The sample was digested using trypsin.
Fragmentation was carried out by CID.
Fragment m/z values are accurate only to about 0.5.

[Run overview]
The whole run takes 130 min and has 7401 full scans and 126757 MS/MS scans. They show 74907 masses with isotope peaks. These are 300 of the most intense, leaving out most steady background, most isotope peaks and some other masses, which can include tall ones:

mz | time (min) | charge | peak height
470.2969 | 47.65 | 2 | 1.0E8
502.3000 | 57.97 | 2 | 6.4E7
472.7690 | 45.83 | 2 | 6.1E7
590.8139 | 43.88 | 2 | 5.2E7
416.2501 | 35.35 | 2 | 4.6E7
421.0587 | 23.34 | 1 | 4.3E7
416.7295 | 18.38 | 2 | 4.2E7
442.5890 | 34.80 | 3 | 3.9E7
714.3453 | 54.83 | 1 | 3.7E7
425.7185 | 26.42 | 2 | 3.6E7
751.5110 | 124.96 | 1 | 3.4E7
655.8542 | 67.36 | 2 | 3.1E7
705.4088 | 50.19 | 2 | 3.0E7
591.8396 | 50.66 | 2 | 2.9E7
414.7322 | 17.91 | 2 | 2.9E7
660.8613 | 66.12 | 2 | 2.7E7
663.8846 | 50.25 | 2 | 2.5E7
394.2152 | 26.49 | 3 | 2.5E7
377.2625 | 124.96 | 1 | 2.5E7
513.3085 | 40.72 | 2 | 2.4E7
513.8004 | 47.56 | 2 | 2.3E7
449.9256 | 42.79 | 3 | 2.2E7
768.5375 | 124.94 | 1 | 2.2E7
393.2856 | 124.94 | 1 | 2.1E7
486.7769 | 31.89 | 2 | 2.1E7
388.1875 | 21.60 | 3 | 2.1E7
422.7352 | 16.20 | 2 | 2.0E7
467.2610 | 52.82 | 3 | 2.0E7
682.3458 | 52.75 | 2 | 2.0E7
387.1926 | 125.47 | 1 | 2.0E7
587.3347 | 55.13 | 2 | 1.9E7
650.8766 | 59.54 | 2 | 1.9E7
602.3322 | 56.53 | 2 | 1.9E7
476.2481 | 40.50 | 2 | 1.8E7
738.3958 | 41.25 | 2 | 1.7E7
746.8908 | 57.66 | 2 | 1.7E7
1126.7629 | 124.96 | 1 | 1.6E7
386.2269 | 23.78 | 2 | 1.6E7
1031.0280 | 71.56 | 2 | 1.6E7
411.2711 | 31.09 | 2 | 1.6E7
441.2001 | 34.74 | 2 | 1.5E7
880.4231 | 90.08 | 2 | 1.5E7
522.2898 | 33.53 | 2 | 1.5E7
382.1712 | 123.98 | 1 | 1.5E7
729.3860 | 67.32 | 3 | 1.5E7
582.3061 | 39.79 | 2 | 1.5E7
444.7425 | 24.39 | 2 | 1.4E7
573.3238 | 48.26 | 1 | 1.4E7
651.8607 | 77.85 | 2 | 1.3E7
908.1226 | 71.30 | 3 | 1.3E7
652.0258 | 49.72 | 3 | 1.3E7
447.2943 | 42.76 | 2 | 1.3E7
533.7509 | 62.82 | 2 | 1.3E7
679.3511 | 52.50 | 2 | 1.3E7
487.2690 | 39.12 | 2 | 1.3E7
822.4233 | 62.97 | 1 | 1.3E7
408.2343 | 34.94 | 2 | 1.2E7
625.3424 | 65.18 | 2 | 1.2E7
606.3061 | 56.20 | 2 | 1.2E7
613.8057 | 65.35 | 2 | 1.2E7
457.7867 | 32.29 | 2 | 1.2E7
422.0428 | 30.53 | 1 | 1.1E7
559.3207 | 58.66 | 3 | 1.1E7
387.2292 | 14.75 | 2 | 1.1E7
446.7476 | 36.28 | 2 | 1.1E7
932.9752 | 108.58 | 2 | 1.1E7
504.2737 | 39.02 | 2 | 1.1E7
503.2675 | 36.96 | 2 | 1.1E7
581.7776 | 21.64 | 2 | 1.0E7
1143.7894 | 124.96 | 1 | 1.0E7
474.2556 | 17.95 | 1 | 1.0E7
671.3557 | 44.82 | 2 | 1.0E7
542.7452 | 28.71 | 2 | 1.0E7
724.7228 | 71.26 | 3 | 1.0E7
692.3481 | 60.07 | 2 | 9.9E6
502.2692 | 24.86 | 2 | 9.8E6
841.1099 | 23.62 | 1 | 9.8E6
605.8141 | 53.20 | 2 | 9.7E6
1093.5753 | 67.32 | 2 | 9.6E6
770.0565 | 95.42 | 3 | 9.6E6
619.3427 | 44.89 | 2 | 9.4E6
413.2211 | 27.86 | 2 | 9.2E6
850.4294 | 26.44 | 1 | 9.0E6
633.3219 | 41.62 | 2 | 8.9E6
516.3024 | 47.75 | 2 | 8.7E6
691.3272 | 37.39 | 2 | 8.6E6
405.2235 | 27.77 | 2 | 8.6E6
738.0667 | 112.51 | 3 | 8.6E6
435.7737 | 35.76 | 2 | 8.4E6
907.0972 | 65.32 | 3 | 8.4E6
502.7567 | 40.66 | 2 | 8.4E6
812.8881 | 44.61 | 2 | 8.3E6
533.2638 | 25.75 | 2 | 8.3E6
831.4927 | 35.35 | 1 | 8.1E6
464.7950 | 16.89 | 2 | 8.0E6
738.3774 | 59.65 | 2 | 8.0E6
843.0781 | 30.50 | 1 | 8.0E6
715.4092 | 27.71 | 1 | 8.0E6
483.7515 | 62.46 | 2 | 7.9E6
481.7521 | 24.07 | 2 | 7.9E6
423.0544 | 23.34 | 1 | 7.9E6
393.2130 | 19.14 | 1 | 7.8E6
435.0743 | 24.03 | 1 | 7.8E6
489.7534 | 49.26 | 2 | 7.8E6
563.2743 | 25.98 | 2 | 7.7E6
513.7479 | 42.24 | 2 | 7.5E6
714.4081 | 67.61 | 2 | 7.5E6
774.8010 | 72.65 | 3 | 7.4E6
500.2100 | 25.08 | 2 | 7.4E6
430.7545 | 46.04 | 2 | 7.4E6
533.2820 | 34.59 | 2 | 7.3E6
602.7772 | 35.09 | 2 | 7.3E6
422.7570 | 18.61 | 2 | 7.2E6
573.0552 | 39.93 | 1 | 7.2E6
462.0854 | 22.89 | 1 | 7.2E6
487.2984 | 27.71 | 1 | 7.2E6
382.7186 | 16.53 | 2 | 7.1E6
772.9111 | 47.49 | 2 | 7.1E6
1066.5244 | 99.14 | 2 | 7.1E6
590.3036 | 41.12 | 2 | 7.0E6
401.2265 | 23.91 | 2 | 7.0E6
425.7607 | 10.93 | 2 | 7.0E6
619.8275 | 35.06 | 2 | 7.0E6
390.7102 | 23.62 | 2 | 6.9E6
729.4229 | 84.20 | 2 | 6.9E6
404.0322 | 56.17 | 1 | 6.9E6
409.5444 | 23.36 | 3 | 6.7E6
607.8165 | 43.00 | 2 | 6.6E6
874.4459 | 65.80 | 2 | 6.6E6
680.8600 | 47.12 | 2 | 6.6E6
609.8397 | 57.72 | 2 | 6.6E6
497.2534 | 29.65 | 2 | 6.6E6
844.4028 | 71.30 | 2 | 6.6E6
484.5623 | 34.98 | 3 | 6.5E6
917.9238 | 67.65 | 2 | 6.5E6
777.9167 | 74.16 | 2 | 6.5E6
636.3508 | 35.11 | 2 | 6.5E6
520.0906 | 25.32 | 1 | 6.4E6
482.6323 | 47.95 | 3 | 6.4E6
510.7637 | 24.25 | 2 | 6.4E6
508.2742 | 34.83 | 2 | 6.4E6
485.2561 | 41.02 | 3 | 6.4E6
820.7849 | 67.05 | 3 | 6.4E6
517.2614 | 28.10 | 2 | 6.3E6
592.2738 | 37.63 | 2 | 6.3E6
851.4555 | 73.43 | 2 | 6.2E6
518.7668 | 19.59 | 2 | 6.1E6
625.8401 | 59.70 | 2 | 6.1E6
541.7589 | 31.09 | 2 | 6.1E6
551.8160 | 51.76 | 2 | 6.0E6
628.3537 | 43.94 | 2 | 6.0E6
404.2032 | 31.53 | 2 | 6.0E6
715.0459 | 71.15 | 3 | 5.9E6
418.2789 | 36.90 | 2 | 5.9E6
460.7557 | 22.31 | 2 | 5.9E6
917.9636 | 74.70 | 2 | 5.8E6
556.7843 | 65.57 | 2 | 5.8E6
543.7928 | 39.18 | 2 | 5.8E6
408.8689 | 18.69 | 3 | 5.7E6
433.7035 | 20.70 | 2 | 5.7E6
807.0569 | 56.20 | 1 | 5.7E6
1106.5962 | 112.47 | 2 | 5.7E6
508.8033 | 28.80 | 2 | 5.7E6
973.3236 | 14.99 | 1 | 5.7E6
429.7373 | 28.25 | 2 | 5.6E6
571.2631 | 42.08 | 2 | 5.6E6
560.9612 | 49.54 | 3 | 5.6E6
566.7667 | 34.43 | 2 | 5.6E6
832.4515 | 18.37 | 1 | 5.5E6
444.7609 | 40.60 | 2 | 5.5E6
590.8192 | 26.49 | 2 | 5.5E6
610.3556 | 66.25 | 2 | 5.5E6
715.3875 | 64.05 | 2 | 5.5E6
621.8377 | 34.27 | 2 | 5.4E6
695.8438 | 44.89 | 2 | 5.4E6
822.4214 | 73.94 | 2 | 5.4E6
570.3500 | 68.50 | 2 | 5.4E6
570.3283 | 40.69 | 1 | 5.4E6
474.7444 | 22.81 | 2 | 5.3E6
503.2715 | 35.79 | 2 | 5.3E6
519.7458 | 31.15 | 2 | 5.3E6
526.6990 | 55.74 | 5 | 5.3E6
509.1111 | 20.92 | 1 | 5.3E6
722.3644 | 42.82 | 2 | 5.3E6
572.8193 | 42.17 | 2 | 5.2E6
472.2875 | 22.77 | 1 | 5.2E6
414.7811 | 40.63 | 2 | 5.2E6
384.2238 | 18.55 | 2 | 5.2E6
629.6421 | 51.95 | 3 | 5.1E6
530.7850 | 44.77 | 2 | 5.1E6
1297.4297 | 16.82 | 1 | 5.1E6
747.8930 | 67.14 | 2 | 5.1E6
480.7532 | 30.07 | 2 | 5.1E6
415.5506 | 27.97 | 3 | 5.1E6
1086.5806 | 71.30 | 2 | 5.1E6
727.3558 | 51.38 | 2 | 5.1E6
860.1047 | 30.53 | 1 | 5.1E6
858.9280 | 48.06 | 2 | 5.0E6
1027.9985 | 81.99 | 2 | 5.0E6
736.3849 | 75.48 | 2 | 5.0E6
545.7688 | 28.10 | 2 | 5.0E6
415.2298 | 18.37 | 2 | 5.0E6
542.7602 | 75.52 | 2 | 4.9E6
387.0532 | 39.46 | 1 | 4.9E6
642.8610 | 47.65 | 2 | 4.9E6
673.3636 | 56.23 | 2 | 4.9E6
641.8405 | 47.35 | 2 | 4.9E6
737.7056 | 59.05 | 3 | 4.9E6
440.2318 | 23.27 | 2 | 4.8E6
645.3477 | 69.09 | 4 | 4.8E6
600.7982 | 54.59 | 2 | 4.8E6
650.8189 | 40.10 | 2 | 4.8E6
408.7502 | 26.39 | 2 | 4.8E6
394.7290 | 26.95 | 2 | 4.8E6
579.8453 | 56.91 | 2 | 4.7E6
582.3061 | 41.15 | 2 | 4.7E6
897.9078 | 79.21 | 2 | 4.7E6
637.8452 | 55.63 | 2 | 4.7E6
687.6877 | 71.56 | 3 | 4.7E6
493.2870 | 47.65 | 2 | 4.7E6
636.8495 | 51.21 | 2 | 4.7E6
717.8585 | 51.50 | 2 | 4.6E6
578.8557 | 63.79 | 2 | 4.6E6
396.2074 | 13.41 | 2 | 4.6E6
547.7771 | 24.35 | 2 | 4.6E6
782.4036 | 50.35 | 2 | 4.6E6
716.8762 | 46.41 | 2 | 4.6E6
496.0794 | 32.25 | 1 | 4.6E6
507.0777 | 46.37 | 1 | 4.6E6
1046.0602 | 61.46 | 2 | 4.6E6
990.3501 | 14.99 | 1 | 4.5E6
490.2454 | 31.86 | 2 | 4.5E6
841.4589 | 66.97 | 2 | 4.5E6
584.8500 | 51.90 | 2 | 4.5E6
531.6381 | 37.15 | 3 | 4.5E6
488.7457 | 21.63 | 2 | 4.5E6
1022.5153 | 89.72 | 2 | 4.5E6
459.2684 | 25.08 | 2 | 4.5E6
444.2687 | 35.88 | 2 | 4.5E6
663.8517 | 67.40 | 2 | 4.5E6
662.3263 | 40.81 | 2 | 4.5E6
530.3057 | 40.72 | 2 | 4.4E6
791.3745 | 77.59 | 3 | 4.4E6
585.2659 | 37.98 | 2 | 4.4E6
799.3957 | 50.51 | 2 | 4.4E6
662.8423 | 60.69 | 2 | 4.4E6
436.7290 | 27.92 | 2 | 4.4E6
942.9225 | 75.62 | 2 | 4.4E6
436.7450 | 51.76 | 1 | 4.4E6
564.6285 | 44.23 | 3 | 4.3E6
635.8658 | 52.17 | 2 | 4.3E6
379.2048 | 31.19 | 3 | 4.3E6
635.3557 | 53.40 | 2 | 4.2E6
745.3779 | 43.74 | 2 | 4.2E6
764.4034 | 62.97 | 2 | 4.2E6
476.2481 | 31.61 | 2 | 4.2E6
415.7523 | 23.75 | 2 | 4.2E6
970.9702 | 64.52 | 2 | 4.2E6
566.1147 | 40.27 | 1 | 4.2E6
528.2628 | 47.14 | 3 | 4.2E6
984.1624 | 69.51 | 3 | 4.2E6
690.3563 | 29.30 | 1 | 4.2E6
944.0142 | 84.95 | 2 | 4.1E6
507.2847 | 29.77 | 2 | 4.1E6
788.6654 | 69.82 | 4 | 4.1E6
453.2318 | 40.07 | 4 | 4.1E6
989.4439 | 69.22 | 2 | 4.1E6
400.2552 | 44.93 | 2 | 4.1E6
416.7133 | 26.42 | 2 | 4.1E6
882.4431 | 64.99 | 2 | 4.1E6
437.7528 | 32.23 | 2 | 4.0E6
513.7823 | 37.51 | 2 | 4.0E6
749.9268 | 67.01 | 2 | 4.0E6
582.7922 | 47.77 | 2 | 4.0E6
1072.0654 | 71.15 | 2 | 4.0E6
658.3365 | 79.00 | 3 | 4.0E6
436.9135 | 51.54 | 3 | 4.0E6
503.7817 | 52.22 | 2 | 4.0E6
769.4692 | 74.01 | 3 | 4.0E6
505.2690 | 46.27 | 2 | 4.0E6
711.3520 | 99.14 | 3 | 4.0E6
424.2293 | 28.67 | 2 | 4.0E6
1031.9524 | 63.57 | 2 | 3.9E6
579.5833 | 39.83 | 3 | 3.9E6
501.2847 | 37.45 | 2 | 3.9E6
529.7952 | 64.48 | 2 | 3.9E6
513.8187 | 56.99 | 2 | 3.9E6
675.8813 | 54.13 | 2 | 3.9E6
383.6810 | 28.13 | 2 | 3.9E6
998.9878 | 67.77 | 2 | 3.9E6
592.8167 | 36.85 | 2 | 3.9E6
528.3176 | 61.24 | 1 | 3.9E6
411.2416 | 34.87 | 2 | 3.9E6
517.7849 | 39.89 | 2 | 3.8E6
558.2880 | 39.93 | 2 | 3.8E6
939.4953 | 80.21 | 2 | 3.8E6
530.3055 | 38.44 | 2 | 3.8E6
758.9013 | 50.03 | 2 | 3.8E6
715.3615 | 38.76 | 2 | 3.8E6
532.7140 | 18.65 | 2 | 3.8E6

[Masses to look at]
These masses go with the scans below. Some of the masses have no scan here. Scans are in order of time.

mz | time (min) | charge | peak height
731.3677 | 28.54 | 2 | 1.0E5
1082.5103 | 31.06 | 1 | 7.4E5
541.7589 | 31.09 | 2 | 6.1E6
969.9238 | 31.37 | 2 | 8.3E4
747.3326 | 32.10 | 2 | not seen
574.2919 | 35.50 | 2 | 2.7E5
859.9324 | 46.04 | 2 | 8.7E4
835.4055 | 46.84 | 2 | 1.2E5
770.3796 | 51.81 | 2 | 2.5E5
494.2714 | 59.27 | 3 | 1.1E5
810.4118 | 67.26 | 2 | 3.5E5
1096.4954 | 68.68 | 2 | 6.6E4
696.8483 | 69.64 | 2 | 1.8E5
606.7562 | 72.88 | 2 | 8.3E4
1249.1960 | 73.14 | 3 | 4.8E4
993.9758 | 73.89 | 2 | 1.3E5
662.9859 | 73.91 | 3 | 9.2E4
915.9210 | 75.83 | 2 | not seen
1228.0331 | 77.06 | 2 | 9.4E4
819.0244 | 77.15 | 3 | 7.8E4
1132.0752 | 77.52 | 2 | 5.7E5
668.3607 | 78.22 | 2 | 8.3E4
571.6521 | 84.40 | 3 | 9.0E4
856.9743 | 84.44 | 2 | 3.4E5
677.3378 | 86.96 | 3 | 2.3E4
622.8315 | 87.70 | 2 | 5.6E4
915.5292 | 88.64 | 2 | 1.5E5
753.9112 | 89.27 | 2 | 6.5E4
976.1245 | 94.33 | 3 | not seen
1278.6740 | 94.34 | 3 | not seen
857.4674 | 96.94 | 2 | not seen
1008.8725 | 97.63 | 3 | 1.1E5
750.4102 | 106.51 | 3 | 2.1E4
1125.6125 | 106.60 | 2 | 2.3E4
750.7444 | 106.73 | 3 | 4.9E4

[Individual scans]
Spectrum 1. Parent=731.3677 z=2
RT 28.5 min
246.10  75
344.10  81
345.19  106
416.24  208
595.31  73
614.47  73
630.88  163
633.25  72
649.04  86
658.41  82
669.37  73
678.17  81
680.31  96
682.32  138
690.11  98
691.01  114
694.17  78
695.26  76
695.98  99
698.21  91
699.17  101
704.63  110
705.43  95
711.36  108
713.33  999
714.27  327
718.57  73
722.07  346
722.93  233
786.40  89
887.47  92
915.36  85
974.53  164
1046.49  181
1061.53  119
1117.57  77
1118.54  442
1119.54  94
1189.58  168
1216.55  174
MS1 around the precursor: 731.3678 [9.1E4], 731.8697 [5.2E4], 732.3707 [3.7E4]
Peak labels:
- y2 +AR, 246.10
- y3 +V, 345.19
- y4 +A, 416.24
- y6 +EI, 658.41
- y7 +Q, 786.40
- y8 +T, 887.47
- y9 +S, 974.53
- y10 +S, 1061.53
- y11 +G, 1118.54
- y12 +A, 1189.58
- y12²⁺, 595.31
- y13²⁺ +A, 630.88
- b4, 344.10
- b11, 1046.49
- b12 +A, 1117.57
- b13 +V, 1216.55
- b10-H2O, 915.36
- p-H2O²⁺, 722.07
- y11 iso1, 1119.54
Call: SNAAGSSTQEIAVAR
ID confidence: 99%
Runners-up: -

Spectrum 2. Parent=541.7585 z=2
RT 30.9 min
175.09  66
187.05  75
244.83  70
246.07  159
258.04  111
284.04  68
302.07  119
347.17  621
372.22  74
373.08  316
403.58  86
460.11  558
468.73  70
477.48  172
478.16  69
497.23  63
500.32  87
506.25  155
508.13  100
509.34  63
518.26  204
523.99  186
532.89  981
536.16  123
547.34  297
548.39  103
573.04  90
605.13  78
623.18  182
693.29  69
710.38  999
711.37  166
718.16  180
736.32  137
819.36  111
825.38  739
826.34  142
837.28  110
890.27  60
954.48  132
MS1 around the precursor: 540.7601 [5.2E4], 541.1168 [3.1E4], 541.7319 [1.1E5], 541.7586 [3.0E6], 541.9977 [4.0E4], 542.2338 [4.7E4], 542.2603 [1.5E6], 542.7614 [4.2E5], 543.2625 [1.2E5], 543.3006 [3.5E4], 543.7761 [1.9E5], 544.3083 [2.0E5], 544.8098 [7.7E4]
Peak labels:
- y1 +R, 175.09
- y2 +A, 246.07
- y3 +T, 347.17
- y4 +L, 460.11
- y5 +S, 547.34
- y6 +Y, 710.38
- y7 +D, 825.38
- y8 +E, 954.48
- y8²⁺, 478.16
- y9²⁺ +G, 506.25
- b3 +AGE, 258.04
- b4 +D, 373.08
- b5 +Y, 536.16
- b6 +S, 623.18
- b7 +L, 736.32
- b8 +T, 837.28
- y6-NH3, 693.29
- y8-H2O²⁺, 468.73
- y9-H2O²⁺, 497.23
- b6-H2O, 605.13
- b8-H2O, 819.36
- b9-H2O, 890.27
- a5, 508.13
- p-H2O²⁺, 532.89
- y5 iso1, 548.39
- y6 iso1, 711.37
- y7 iso1, 826.34
Call: AGEDYSLTAR
ID confidence: 99%
Runners-up: -

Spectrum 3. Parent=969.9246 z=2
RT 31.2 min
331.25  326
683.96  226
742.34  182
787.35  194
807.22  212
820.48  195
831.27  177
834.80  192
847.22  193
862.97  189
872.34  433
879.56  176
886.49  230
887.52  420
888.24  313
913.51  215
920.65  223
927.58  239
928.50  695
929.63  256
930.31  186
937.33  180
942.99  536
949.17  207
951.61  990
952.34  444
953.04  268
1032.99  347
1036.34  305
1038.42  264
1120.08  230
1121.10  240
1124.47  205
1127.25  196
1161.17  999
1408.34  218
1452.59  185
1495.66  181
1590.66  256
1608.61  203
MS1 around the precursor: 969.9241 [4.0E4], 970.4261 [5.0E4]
Peak labels:
- y3 +PSK, 331.25
- y8, 820.48
- y10 +ES, 1036.34
- y17²⁺, 862.97
- y18²⁺ +T, 913.51
- b14, 1408.34
- b15 +S, 1495.66
- b16 +L, 1608.61
- b16-H2O, 1590.66
Call: LTGDTGDDQESSSDSLPSK
ID confidence: 90%
Runners-up: -

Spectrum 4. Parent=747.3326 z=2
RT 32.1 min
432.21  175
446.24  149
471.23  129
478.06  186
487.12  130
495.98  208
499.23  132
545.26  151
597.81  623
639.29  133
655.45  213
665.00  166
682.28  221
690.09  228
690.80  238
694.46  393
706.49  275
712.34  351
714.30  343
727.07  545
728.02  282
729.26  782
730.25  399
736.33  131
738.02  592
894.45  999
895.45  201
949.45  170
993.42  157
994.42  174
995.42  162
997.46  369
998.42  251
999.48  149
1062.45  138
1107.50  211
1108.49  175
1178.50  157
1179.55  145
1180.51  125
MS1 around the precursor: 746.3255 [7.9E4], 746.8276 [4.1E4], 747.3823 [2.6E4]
Peak labels:
- y4, 432.21
- y5 +L, 545.26
- y6 +H, 682.28
- y8 +PD, 894.45
- y12²⁺, 597.81
- y13²⁺ +D, 655.45
- y14²⁺ +A, 690.80
- b6, 471.23
- b10, 949.45
- b11 +L, 1062.45
- p-H2O²⁺, 738.02
- y8 iso1, 895.45
Call: [Acetyl]-AADGGGEPDHLAGER
ID confidence: 99%
Runners-up: -

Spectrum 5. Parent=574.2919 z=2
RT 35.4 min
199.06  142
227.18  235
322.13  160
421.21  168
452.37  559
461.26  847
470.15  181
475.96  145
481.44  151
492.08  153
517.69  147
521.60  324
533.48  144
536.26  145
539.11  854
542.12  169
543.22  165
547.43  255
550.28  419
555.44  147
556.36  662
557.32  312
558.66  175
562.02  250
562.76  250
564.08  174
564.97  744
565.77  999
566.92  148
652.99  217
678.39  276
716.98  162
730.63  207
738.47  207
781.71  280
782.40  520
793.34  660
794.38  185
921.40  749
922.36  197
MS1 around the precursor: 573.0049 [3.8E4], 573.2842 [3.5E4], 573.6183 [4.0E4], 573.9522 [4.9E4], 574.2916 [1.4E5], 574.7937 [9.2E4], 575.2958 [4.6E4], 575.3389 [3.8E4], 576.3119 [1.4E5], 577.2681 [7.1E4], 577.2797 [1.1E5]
Peak labels:
- y2 +M[Oxidation]R, 322.13
- y3 +V, 421.21
- y4 +E, 550.28
- y5 +Q, 678.39
- y6 +D, 793.34
- y7 +Q, 921.40
- y7²⁺, 461.26
- y8²⁺ +L, 517.69
- b2 +LL, 227.18
- b4 +QD, 470.15
- p-H2O²⁺, 565.77
- y6 iso1, 794.38
- y7 iso1, 922.36
Call: LLQDQEVM[Oxidation]R
ID confidence: 99%
Runners-up: -

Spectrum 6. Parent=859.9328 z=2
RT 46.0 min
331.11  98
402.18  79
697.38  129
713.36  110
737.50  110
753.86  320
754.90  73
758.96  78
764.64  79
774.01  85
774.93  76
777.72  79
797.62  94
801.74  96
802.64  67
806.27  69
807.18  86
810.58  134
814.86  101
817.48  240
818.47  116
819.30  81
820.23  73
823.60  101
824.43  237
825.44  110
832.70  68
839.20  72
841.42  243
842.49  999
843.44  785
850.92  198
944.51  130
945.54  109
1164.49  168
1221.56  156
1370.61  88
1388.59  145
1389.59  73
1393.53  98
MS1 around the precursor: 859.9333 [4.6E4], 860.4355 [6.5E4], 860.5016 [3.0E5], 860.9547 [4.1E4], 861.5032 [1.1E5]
Peak labels:
- y3 +PSK, 331.11
- y4 +A, 402.18
- y9, 817.48
- y12 +PSY, 1164.49
- y13 +G, 1221.56
- y15 +GD, 1393.53
- y15²⁺, 697.38
- y16²⁺ +L, 753.86
- y17²⁺ +L, 810.58
- b15, 1388.59
- b15-H2O, 1370.61
- p-H2O²⁺, 850.92
- y9 iso1, 818.47
- b15 iso1, 1389.59
Call: VLLGDGPSYGTDAAAPSK
ID confidence: 90%
Runners-up: -

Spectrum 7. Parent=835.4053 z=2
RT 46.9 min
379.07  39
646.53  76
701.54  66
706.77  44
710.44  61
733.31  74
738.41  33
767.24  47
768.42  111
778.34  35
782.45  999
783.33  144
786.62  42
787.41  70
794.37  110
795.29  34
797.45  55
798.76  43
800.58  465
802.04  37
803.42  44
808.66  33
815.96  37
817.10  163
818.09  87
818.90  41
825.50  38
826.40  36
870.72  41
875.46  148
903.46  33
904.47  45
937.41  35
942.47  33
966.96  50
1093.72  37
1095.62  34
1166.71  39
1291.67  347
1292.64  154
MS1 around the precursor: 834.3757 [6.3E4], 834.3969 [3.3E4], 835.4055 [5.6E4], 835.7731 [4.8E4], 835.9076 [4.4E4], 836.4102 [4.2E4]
Peak labels:
- y6, 733.31
- y8 +AV, 903.46
- y11 +PQY, 1291.67
- y11²⁺, 646.53
- y12²⁺ +Q, 710.44
- b3 +SYQ, 379.07
- b6 +PQY, 767.24
- b8 +AV, 937.41
- y11 iso1, 1292.64
Call: SYQPQYAVTELNEK
ID confidence: 35%
Runners-up: -

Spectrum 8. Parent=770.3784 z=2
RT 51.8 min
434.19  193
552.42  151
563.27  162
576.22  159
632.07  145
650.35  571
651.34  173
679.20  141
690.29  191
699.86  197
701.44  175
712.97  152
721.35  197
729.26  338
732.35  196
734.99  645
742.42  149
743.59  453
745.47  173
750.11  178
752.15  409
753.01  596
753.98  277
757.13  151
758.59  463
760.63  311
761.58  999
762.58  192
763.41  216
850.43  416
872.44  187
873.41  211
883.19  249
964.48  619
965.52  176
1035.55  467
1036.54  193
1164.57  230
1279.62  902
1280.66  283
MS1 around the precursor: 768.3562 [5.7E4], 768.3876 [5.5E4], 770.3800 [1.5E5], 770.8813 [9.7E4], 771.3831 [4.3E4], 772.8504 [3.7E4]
Peak labels:
- y4, 434.19
- y5 +E, 563.27
- y6 +S, 650.35
- y7 +L, 763.41
- y8 +S, 850.43
- y9 +N, 964.48
- y10 +A, 1035.55
- y11 +E, 1164.57
- y12 +D, 1279.62
- b5, 576.22
- b6 +N, 690.29
- y7-H2O, 745.47
- b8-H2O, 872.44
- b8-NH3, 873.41
- p-H2O²⁺, 761.58
- y6 iso1, 651.34
- y9 iso1, 965.52
- y10 iso1, 1036.54
- y12 iso1, 1280.66
Call: FIDEANSLSESISK
ID confidence: 99%
Runners-up: -

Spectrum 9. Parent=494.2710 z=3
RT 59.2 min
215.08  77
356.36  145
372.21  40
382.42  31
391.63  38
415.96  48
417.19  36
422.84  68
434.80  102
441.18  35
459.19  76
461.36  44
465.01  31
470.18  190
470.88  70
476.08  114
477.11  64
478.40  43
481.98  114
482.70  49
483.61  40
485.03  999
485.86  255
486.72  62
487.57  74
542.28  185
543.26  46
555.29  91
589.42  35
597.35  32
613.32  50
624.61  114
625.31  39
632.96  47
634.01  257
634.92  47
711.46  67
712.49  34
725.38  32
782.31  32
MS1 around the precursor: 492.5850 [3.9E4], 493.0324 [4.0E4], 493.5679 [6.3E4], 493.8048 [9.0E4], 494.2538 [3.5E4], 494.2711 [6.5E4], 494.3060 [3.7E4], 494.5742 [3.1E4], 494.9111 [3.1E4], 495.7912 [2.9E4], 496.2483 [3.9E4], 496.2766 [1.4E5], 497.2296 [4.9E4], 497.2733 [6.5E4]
Peak labels:
- y3 +QPK, 372.21
- y4 +I, 485.03
- y5 +G, 542.28
- y6 +A, 613.32
- y13²⁺, 634.01
- b2 +IT, 215.08
- b6, 597.35
- b9²⁺ +EAA, 434.80
- b12²⁺ +AGI, 555.29
- b10²⁺ or a5, 470.18
- y4 iso1, 485.86
- y5 iso1, 543.26
Call: ITPADVEAAAGIQPK
ID confidence: 90%
Runners-up: -

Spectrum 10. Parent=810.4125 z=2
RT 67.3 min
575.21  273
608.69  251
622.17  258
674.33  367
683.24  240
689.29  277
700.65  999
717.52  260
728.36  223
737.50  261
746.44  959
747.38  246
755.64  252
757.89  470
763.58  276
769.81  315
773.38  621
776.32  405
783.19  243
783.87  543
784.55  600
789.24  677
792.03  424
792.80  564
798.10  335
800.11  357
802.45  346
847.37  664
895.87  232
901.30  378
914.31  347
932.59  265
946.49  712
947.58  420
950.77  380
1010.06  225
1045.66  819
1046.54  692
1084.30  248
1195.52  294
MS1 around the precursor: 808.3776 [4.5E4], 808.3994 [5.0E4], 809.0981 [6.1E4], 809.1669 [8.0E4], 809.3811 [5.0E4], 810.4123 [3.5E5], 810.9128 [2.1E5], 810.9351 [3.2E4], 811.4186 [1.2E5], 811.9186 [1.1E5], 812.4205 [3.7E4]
Peak labels:
- y7, 689.29
- y8 +G, 746.44
- y9 +T, 847.37
- y10 +V, 946.49
- y11 +V, 1045.66
- y14²⁺ +PWA, 700.65
- b5, 575.21
- b6 +V, 674.33
- b7 +V, 773.38
- y8-H2O, 728.36
- y8 iso1, 747.38
- y10 iso1, 947.58
- y11 iso1, 1046.54
Call: YGPWAVVTGATDGIGR
ID confidence: 90%
Runners-up: -

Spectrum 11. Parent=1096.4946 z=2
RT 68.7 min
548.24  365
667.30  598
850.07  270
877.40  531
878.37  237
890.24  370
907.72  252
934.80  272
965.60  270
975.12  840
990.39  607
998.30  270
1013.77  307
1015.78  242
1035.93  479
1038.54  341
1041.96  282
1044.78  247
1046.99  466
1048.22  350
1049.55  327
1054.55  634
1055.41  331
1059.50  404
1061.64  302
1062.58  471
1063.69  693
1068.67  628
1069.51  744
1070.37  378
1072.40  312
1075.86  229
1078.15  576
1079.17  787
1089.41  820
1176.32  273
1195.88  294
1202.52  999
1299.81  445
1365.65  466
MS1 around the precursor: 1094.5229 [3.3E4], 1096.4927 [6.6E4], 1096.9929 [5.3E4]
Peak labels:
- y6, 548.24
- y9 +TID, 877.40
- y11 +PD, 1089.41
- y12 +L, 1202.52
- y13 +Y, 1365.65
- y18²⁺, 975.12
- b8, 990.39
- y9 iso1, 878.37
Call: NEPEEDIYLPDTIDMGGAGR
ID confidence: 90%
Runners-up: -

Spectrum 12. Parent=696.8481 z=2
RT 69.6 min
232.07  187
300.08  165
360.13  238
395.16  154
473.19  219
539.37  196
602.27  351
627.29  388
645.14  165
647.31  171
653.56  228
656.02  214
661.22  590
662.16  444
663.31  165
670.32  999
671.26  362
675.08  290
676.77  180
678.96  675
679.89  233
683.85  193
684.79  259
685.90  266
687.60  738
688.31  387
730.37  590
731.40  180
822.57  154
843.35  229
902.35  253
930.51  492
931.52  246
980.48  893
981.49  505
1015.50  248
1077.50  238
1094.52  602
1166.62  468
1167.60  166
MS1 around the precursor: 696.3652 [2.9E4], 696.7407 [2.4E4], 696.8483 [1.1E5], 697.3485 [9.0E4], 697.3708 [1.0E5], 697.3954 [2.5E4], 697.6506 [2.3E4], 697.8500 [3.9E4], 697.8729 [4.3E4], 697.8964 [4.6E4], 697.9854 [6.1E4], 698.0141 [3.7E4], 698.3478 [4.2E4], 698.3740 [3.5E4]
Peak labels:
- y2 +GR, 232.07
- y3 +Q, 360.13
- y4 +L, 473.19
- y5 +E, 602.27
- y6 +Q, 730.37
- y7 +L, 843.35
- y8 +S, 930.51
- y9 +F, 1077.50
- y9²⁺, 539.37
- b5, 663.31
- b7-H2O, 902.35
- b8-H2O, 1015.50
- p-H2O²⁺, 687.60
- y6 iso1, 731.40
- y8 iso1, 931.52
Call: EWFSLQELQGR
ID confidence: 99%
Runners-up: -

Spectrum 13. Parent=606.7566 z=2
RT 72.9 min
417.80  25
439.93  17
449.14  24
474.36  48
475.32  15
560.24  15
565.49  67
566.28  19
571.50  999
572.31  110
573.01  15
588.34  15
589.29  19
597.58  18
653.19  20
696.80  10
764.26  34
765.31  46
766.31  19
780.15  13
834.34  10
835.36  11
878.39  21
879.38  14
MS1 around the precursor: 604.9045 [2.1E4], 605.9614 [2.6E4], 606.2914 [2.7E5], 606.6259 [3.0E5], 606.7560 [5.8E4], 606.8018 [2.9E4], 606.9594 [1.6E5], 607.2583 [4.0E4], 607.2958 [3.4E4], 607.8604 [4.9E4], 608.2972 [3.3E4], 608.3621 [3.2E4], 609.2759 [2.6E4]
Peak labels:
- y4, 449.14
Call: FDPAEGFSLDD
ID confidence: 60%
Runners-up: -

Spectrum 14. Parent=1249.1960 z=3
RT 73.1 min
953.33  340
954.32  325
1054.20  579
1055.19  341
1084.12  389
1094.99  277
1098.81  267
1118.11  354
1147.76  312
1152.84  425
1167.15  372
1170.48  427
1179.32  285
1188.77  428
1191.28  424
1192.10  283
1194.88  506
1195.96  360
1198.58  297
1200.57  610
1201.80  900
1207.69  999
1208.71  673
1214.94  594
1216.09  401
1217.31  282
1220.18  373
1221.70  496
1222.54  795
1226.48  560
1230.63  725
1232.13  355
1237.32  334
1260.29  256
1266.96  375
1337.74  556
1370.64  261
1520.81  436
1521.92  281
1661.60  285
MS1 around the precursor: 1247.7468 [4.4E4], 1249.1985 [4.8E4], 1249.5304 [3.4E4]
Peak labels:
- y8, 953.33
- y9 +T, 1054.20
- y11 +TA, 1226.48
- y21²⁺, 1179.32
- b24²⁺, 1260.29
- b14-H2O, 1370.64
- y9 iso1, 1055.19
Call: EGEDFQPAADGGVDMYGYSTETVVTATGNEGEYER picked at isotope +1
ID confidence: 60%
Runners-up: -

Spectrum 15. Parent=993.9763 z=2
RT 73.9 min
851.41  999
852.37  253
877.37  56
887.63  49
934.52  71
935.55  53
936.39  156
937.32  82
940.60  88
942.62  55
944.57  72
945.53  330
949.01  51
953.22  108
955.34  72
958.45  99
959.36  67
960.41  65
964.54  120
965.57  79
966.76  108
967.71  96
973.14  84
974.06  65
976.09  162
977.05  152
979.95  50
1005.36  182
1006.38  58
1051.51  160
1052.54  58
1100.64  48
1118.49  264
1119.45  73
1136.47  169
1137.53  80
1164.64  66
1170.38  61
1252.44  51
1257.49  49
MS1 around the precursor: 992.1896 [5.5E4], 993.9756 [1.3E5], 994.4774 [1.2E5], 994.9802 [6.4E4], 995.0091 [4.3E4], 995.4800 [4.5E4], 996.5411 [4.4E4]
Peak labels:
- y7, 851.41
- y8 +I, 964.54
- y9 +S, 1051.51
- y10 +L, 1164.64
- y17²⁺, 944.57
- b9, 936.39
- b11 +SI, 1136.47
- b10-H2O, 1005.36
- b11-H2O, 1118.49
- y7 iso1, 852.37
- b9 iso1, 937.32
- y8 iso1, 965.57
- b10-H2O iso1, 1006.38
- y9 iso1, 1052.54
- b11-H2O iso1, 1119.45
- b11 iso1, 1137.53
Call: VMADDYGALSIPQDIHEI
ID confidence: 90%
Runners-up: -

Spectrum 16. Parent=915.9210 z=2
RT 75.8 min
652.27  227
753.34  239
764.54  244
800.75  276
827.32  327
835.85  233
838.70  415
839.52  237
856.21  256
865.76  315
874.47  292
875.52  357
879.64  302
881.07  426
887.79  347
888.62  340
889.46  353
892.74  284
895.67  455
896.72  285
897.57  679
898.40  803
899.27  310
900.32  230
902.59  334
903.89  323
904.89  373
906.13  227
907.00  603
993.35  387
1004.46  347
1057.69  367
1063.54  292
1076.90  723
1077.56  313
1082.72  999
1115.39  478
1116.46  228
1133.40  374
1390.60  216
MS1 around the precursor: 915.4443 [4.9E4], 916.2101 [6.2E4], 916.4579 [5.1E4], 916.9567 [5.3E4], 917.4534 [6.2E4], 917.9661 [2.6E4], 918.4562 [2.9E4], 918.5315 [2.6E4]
Peak labels:
- y8, 1004.46
- y9 +E, 1133.40
- y11 +WA, 1390.60
- b7, 827.32
- p-H2O²⁺, 907.00
Call: DPEVWAEPEVFMPER
ID confidence: 90%
Runners-up: -

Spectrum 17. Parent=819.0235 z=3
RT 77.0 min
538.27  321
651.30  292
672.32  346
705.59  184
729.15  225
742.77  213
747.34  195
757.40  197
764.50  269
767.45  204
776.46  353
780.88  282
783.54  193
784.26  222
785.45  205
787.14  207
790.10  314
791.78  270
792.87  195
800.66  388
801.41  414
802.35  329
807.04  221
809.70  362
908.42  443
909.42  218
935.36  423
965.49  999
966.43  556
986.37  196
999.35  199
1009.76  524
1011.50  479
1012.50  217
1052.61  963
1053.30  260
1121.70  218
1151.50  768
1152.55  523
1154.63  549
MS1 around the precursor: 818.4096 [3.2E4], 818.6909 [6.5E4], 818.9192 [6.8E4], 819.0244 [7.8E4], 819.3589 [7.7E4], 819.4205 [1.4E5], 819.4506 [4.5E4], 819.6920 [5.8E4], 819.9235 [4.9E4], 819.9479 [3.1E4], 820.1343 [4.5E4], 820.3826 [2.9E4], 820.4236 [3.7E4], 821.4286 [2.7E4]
Peak labels:
- y6, 767.45
- y8 +ED, 1011.50
- y12²⁺, 764.50
- y19²⁺, 1121.70
- b14²⁺, 787.14
- b20²⁺, 1154.63
- b19-H2O²⁺, 1052.61
- y8 iso1, 1012.50
Call: LVPC[Carbamidomethyl]GLGDDDQC[Carbamidomethyl]IEDDFTAWK picked at isotope +1
ID confidence: 60%
Runners-up: -

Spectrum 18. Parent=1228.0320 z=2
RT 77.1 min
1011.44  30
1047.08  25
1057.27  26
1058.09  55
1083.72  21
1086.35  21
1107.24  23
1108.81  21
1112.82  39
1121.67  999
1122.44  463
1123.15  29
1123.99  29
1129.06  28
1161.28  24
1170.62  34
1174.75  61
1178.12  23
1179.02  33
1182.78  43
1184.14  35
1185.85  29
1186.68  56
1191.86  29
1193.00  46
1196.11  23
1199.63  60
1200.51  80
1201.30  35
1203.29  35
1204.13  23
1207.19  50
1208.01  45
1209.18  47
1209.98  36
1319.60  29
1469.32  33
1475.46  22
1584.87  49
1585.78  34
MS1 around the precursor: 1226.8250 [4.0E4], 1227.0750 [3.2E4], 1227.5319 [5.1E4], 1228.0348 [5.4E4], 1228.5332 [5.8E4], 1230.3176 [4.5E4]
Peak labels: no assignments
Call: none found

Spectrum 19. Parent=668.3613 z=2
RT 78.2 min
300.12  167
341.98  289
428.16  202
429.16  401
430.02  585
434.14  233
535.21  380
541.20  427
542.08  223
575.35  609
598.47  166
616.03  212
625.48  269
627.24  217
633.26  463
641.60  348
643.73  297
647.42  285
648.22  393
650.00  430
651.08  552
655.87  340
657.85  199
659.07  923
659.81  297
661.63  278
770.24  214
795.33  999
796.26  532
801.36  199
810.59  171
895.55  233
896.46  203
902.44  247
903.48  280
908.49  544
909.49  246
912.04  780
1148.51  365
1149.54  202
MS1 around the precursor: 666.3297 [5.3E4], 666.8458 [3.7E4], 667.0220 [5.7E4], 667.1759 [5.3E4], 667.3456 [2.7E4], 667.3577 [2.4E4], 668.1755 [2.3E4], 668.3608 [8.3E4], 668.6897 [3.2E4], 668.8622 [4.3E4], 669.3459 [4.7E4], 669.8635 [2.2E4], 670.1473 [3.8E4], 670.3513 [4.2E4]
Peak labels:
- y4, 434.14
- y5 +T, 535.21
- y6 +L, 648.22
- y7 +F, 795.33
- y8 +I, 908.49
- y10 +LQ, 1149.54
- y10²⁺, 575.35
- b3 +DAL, 300.12
- b4 +Q, 428.16
- b5 +I, 541.20
- b7 +FL, 801.36
- b8 +T, 902.44
- p-H2O²⁺, 659.07
- y7 iso1, 796.26
- y8 iso1, 909.49
Call: DALQIFLTEASK
ID confidence: 99%
Runners-up: -

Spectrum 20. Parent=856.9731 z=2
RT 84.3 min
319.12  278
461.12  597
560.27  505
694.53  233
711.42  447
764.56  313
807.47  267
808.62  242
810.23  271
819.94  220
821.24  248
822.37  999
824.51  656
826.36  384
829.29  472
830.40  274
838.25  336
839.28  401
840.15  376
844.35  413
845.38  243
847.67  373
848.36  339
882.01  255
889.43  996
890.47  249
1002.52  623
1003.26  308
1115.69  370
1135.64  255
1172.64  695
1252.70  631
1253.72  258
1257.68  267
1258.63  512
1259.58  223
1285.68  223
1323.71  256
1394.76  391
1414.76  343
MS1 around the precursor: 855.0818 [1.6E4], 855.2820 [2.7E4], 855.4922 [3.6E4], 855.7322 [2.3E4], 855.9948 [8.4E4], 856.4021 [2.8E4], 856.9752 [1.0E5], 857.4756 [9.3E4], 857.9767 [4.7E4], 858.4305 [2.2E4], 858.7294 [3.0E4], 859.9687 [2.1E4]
Peak labels:
- y3 +DGK, 319.12
- y5 +AA, 461.12
- y6 +V, 560.27
- y9 +DTL, 889.43
- y10 +L, 1002.52
- y11 +L, 1115.69
- y12 +G, 1172.64
- y13 +L, 1285.68
- y14 +E, 1414.76
- y15²⁺ +I, 764.56
- b7, 711.42
- b8 +L, 824.51
- b12, 1252.70
- b13 +A, 1323.71
- b14 +A, 1394.76
- b8-NH3, 807.47
- b11-H2O, 1135.64
- p-H2O²⁺, 847.67
- y9 iso1, 890.47
- b12 iso1, 1253.72
Call: NAIELGLLDTLVAADGK
ID confidence: 99%
Runners-up: -

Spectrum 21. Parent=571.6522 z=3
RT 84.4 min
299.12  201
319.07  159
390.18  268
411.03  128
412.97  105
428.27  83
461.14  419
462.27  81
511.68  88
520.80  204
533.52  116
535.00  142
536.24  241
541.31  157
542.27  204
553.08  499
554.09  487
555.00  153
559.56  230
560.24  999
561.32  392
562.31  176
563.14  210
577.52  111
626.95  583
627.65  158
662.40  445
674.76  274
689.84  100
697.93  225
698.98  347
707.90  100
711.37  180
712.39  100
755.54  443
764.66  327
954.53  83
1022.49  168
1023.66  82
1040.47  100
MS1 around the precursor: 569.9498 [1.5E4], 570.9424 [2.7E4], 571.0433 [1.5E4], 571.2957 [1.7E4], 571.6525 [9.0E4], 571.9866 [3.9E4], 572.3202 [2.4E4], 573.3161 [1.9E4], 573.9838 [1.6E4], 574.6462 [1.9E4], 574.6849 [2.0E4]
Same neutral mass as scan 20, at another charge and at about the same time. The peaks in common include that scan's b7, y3, y5, y6 and y15²⁺.
Peak labels:
- y3 +DGK, 319.07
- y4 +A, 390.18
- y5 +A, 461.14
- y6 +V, 560.24
- y14²⁺, 707.90
- y15²⁺ +I, 764.66
- b3 +NAI, 299.12
- b4 +E, 428.27
- b5 +L, 541.31
- b7 +GL, 711.37
- b8²⁺ +L, 412.97
- b10 +DT, 1040.47
- b10²⁺, 520.80
- b11²⁺ +L, 577.52
- b12²⁺ +V, 626.95
- b13²⁺ +A, 662.40
- b14²⁺ +A, 697.93
- b15²⁺ +D, 755.54
- y6-H2O, 542.27
- y14-H2O²⁺, 698.98
- b10-H2O, 1022.49
- b10-H2O²⁺, 511.68
- y5 iso1, 462.27
- y6 iso1, 561.32
- b7 iso1, 712.39
- b10-H2O iso1, 1023.66
Call: NAIELGLLDTLVAADGK
ID confidence: 99%
Runners-up: -

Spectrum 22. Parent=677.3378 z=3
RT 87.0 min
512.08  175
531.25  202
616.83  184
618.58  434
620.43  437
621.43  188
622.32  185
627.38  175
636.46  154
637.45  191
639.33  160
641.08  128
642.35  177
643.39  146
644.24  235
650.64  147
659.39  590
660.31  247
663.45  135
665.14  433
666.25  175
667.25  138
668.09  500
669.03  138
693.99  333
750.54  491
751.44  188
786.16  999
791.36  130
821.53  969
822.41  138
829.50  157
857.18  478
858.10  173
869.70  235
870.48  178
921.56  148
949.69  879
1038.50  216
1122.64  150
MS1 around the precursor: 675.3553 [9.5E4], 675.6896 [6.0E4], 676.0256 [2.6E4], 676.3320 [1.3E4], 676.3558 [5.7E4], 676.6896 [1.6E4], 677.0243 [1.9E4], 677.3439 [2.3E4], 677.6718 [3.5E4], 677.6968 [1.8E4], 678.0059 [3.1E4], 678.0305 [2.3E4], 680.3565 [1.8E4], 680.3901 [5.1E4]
Peak labels:
- y6, 531.25
- y7 +L, 644.24
- y8 +F, 791.36
- b14²⁺, 693.99
- b15²⁺ +L, 750.54
- b16²⁺ +A, 786.16
- b17²⁺ +A, 821.53
- b18²⁺ +A, 857.18
- b20²⁺ +NA, 949.69
- y7-NH3, 627.38
- b13²⁺ or b7, 620.43
Call: ALYGGTGNYASALFLAAANAN
ID confidence: 60%
Runners-up: -

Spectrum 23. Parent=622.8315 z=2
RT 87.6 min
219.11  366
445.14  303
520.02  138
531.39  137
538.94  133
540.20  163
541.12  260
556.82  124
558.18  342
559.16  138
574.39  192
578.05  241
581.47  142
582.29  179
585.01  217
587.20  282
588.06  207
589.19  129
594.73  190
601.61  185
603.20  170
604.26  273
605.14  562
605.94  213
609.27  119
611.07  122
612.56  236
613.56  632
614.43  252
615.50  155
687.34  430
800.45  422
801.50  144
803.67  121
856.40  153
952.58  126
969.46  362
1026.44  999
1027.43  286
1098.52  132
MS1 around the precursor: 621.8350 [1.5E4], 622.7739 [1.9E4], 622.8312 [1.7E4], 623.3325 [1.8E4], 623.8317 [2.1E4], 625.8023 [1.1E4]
Peak labels:
- y6, 687.34
- y7 +I, 800.45
- b4, 445.14
- b5 +I, 558.18
- b8 +GQI, 856.40
- b9 +L, 969.46
- b10 +E, 1098.52
- b5-H2O, 540.20
- a6, 587.20
- p-H2O²⁺, 613.56
- b5 iso1, 559.16
- y7 iso1, 801.50
Call: [Acetyl]-MDGVIGQILEK
ID confidence: 99%
Runners-up: -

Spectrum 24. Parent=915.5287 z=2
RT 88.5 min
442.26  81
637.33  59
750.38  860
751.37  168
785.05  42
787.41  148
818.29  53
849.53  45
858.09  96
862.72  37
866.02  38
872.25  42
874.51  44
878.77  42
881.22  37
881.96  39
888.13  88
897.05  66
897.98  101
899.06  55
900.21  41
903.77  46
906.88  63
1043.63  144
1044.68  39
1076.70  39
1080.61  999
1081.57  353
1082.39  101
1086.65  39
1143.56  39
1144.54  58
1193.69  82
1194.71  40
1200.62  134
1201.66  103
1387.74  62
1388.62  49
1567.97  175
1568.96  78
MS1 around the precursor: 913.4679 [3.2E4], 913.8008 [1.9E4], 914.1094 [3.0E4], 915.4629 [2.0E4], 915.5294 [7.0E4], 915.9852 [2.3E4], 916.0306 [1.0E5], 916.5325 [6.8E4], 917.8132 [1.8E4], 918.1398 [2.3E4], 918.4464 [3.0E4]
Peak labels:
- y8, 787.41
- y11 +PPV, 1080.61
- y12 +L, 1193.69
- b7, 637.33
- b8 +L, 750.38
- b11 +PPV, 1043.63
- b17, 1567.97
- b8 iso1, 751.37
- b11 iso1, 1044.68
- y11 iso1, 1081.57
- y12 iso1, 1194.71
- b17 iso1, 1568.96
Call: AVPQAAVLPPVPGATVVPF
ID confidence: 60%
Runners-up: -

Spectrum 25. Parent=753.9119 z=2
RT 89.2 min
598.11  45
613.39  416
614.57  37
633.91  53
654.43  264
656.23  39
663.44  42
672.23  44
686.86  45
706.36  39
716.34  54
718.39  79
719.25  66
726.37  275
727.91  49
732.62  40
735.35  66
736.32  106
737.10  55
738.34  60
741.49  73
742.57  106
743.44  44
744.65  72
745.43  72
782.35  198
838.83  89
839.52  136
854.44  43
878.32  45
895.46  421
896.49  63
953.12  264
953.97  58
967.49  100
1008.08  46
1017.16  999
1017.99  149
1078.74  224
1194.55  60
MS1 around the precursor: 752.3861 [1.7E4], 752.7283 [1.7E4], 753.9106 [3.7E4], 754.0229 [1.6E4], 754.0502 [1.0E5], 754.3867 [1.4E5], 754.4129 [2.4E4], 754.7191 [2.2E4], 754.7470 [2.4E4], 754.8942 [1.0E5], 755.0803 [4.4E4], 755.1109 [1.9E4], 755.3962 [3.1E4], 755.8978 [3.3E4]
Peak labels:
- b9, 654.43
- b10 +S, 741.49
- b11 +L, 854.44
- b12 +L, 967.49
Call: AAAGLGAAASLLSASLY
ID confidence: 45%
Runners-up: -

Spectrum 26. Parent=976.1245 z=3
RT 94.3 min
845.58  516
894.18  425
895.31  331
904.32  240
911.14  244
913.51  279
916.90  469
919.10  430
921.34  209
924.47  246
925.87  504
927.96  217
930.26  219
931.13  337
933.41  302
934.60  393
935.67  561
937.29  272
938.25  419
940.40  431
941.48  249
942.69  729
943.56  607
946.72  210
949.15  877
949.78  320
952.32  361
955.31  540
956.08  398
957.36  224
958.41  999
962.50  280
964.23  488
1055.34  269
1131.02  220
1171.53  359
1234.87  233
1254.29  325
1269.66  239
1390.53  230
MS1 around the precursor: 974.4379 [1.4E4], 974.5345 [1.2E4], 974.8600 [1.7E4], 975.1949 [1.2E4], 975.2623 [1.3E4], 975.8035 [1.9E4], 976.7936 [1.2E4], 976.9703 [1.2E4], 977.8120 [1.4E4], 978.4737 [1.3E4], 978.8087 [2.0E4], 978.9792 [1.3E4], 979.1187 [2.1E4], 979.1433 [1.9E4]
Peak labels: no assignments
Call: unassigned

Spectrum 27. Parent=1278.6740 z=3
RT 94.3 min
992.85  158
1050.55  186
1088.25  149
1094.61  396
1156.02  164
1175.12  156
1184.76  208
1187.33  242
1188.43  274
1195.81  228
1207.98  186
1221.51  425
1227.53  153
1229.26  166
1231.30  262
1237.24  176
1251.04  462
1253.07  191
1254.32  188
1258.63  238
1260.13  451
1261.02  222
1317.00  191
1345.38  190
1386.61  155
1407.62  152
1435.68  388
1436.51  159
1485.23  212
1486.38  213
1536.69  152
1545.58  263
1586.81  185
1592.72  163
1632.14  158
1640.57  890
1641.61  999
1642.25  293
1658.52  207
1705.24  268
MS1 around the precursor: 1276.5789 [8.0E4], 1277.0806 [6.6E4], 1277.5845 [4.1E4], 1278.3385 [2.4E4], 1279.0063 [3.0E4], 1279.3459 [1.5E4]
Peak labels:
- y12, 1317.00
- y18²⁺, 992.85
- y19²⁺ +D, 1050.55
- y21²⁺ +VI, 1156.02
- y26²⁺, 1435.68
- y30²⁺, 1640.57
- y31²⁺ +E, 1705.24
- b12, 1407.62
- b22²⁺, 1258.63
- b21-H2O²⁺ or b21-NH3²⁺, 1221.51
- b26²⁺ or y27²⁺, 1485.23
Call: LYFEPLTVEDVTNVIDLERPDGIIVQYGGQTPLK picked at isotope +2
ID confidence: 55%
Runners-up: -

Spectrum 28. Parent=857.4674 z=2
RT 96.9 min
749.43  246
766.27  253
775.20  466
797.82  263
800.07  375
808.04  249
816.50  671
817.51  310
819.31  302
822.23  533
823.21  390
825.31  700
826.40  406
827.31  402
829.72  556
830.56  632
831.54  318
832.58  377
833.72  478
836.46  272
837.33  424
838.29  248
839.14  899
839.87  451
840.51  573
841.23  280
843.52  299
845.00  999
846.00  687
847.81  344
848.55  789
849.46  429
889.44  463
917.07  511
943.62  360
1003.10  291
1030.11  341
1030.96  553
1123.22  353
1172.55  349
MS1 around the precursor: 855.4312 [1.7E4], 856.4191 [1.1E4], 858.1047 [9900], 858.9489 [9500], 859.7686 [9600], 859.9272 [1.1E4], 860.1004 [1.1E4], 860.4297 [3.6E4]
Peak labels: no assignments
Call: no reliable match

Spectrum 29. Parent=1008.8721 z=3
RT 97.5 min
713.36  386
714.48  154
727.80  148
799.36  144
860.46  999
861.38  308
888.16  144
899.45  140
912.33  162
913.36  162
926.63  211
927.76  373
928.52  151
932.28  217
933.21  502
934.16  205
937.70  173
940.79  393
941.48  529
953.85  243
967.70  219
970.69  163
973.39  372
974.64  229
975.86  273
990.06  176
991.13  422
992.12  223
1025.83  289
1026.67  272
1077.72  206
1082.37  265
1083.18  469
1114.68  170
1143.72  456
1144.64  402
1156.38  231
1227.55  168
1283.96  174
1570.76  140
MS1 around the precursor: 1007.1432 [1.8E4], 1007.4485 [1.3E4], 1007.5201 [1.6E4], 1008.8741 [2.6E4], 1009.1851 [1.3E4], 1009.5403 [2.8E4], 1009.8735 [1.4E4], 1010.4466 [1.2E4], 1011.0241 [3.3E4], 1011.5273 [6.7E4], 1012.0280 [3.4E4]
Peak labels:
- y7, 713.36
- y8 +F, 860.46
- y9 +I, 973.39
- y11 +GL, 1143.72
- y14²⁺ +PNV, 727.80
- y17²⁺ +LDD, 899.45
- y20²⁺ +PFL, 1077.72
- b7, 799.36
- b9 +AP, 967.70
- b10 +F, 1114.68
- b11 +L, 1227.55
- b14 +LDD, 1570.76
- b17²⁺ +PNV, 941.48
- b19²⁺ +GL, 1025.83
- b21²⁺ +IF, 1156.38
- y7 iso1, 714.48
- y8 iso1, 861.38
- y11 iso1, 1144.64
Call: QVVALC[Carbamidomethyl]QAPFLLDDPNVGLIFPADAIAR picked at isotope +1
ID confidence: 85%
Runners-up: -

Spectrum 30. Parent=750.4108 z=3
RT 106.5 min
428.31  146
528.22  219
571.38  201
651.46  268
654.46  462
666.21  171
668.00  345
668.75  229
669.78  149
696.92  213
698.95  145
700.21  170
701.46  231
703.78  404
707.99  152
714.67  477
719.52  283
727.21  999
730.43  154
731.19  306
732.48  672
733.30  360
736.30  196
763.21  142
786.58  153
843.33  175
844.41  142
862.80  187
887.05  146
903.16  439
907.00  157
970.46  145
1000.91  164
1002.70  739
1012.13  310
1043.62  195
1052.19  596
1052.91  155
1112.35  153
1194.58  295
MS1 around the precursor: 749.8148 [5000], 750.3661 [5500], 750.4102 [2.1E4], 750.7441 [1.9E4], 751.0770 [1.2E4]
Peak labels:
- y8, 843.33
- y10²⁺ +LV, 528.22
- y19²⁺, 1012.13
- b11, 1194.58
- b12²⁺ +L, 654.46
- b13²⁺ +V, 703.78
- b17²⁺, 903.16
- b19²⁺ +QA, 1002.70
- b20²⁺ +V, 1052.19
- y4-NH3, 428.31
Call: LITTDGNFFANLVVEAVQAVK
ID confidence: 60%
Runners-up: -

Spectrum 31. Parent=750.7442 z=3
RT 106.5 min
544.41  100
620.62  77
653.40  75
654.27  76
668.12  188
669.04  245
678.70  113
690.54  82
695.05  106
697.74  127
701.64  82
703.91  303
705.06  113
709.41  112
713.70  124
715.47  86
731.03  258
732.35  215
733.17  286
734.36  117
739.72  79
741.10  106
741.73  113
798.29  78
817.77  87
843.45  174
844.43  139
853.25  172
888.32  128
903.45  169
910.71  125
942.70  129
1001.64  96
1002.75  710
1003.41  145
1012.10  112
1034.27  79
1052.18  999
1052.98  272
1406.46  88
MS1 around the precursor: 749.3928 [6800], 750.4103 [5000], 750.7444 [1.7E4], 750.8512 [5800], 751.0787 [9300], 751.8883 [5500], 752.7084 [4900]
Peak labels:
- y8, 843.45
- y9 +V, 942.70
- y19²⁺, 1012.10
- b7, 715.47
- b12²⁺, 654.27
- b13²⁺ +V, 703.91
- b17²⁺, 903.45
- b19²⁺ +QA, 1002.75
- b20²⁺ +V, 1052.18
- y5 or b5, 544.41
- b16²⁺ or y16²⁺, 853.25
Call: LITTDGNFFANLVVEAVQAVK picked at isotope +1
ID confidence: 90%
Runners-up: -

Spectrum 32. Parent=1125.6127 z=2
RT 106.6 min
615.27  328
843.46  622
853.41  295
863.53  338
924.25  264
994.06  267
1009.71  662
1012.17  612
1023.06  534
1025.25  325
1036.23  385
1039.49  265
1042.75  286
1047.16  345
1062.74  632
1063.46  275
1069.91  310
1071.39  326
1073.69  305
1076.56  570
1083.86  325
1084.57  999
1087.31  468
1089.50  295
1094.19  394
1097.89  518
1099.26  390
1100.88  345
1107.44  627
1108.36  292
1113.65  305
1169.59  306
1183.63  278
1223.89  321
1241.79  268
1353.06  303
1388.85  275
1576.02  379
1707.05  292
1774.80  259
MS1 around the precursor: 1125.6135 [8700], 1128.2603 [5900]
Peak labels:
- y6, 615.27
- y8 +VE, 843.46
- y11 +NLV, 1169.59
- y16²⁺, 853.41
- y19²⁺ +TTD, 1012.17
- b10-NH3, 1063.46
- b13-H2O, 1388.85
Call: LITTDGNFFANLVVEAVQAVK picked at isotope +1
ID confidence: 60%
Runners-up: -

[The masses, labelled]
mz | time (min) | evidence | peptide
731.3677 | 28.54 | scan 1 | SNAAGSSTQEIAVAR
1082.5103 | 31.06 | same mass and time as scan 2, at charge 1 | AGEDYSLTAR
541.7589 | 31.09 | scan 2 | AGEDYSLTAR
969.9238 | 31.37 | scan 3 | LTGDTGDDQESSSDSLPSK
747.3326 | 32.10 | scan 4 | [Acetyl]-AADGGGEPDHLAGER
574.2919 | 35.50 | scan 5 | LLQDQEVM[Oxidation]R
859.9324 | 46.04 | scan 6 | VLLGDGPSYGTDAAAPSK
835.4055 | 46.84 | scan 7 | SYQPQYAVTELNEK (only a guess)
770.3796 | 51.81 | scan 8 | FIDEANSLSESISK
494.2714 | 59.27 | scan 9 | ITPADVEAAAGIQPK
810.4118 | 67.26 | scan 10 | YGPWAVVTGATDGIGR
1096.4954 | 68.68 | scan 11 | NEPEEDIYLPDTIDMGGAGR
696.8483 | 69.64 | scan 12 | EWFSLQELQGR
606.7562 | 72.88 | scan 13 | FDPAEGFSLDD (uncertain)
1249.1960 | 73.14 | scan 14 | EGEDFQPAADGGVDMYGYSTETVVTATGNEGEYER picked at isotope +1 (uncertain)
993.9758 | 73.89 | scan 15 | VMADDYGALSIPQDIHEI
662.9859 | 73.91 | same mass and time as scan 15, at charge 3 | VMADDYGALSIPQDIHEI
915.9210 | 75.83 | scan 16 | DPEVWAEPEVFMPER
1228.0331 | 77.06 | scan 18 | unknown
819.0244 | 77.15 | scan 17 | LVPC[Carbamidomethyl]GLGDDDQC[Carbamidomethyl]IEDDFTAWK picked at isotope +1 (uncertain)
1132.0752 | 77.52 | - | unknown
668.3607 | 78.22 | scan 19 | DALQIFLTEASK
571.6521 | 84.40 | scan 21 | NAIELGLLDTLVAADGK
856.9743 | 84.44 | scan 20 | NAIELGLLDTLVAADGK
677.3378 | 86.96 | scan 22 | ALYGGTGNYASALFLAAANAN (uncertain)
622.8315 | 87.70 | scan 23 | [Acetyl]-MDGVIGQILEK
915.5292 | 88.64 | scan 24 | AVPQAAVLPPVPGATVVPF (uncertain)
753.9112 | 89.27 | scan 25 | AAAGLGAAASLLSASLY (only a guess)
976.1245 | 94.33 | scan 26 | unknown
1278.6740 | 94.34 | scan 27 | LYFEPLTVEDVTNVIDLERPDGIIVQYGGQTPLK picked at isotope +2 (uncertain)
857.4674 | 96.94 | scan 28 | unknown
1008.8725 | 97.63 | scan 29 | QVVALC[Carbamidomethyl]QAPFLLDDPNVGLIFPADAIAR picked at isotope +1
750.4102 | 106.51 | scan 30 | LITTDGNFFANLVVEAVQAVK (uncertain)
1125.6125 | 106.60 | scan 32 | LITTDGNFFANLVVEAVQAVK picked at isotope +1 (uncertain)
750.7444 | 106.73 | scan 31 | LITTDGNFFANLVVEAVQAVK picked at isotope +1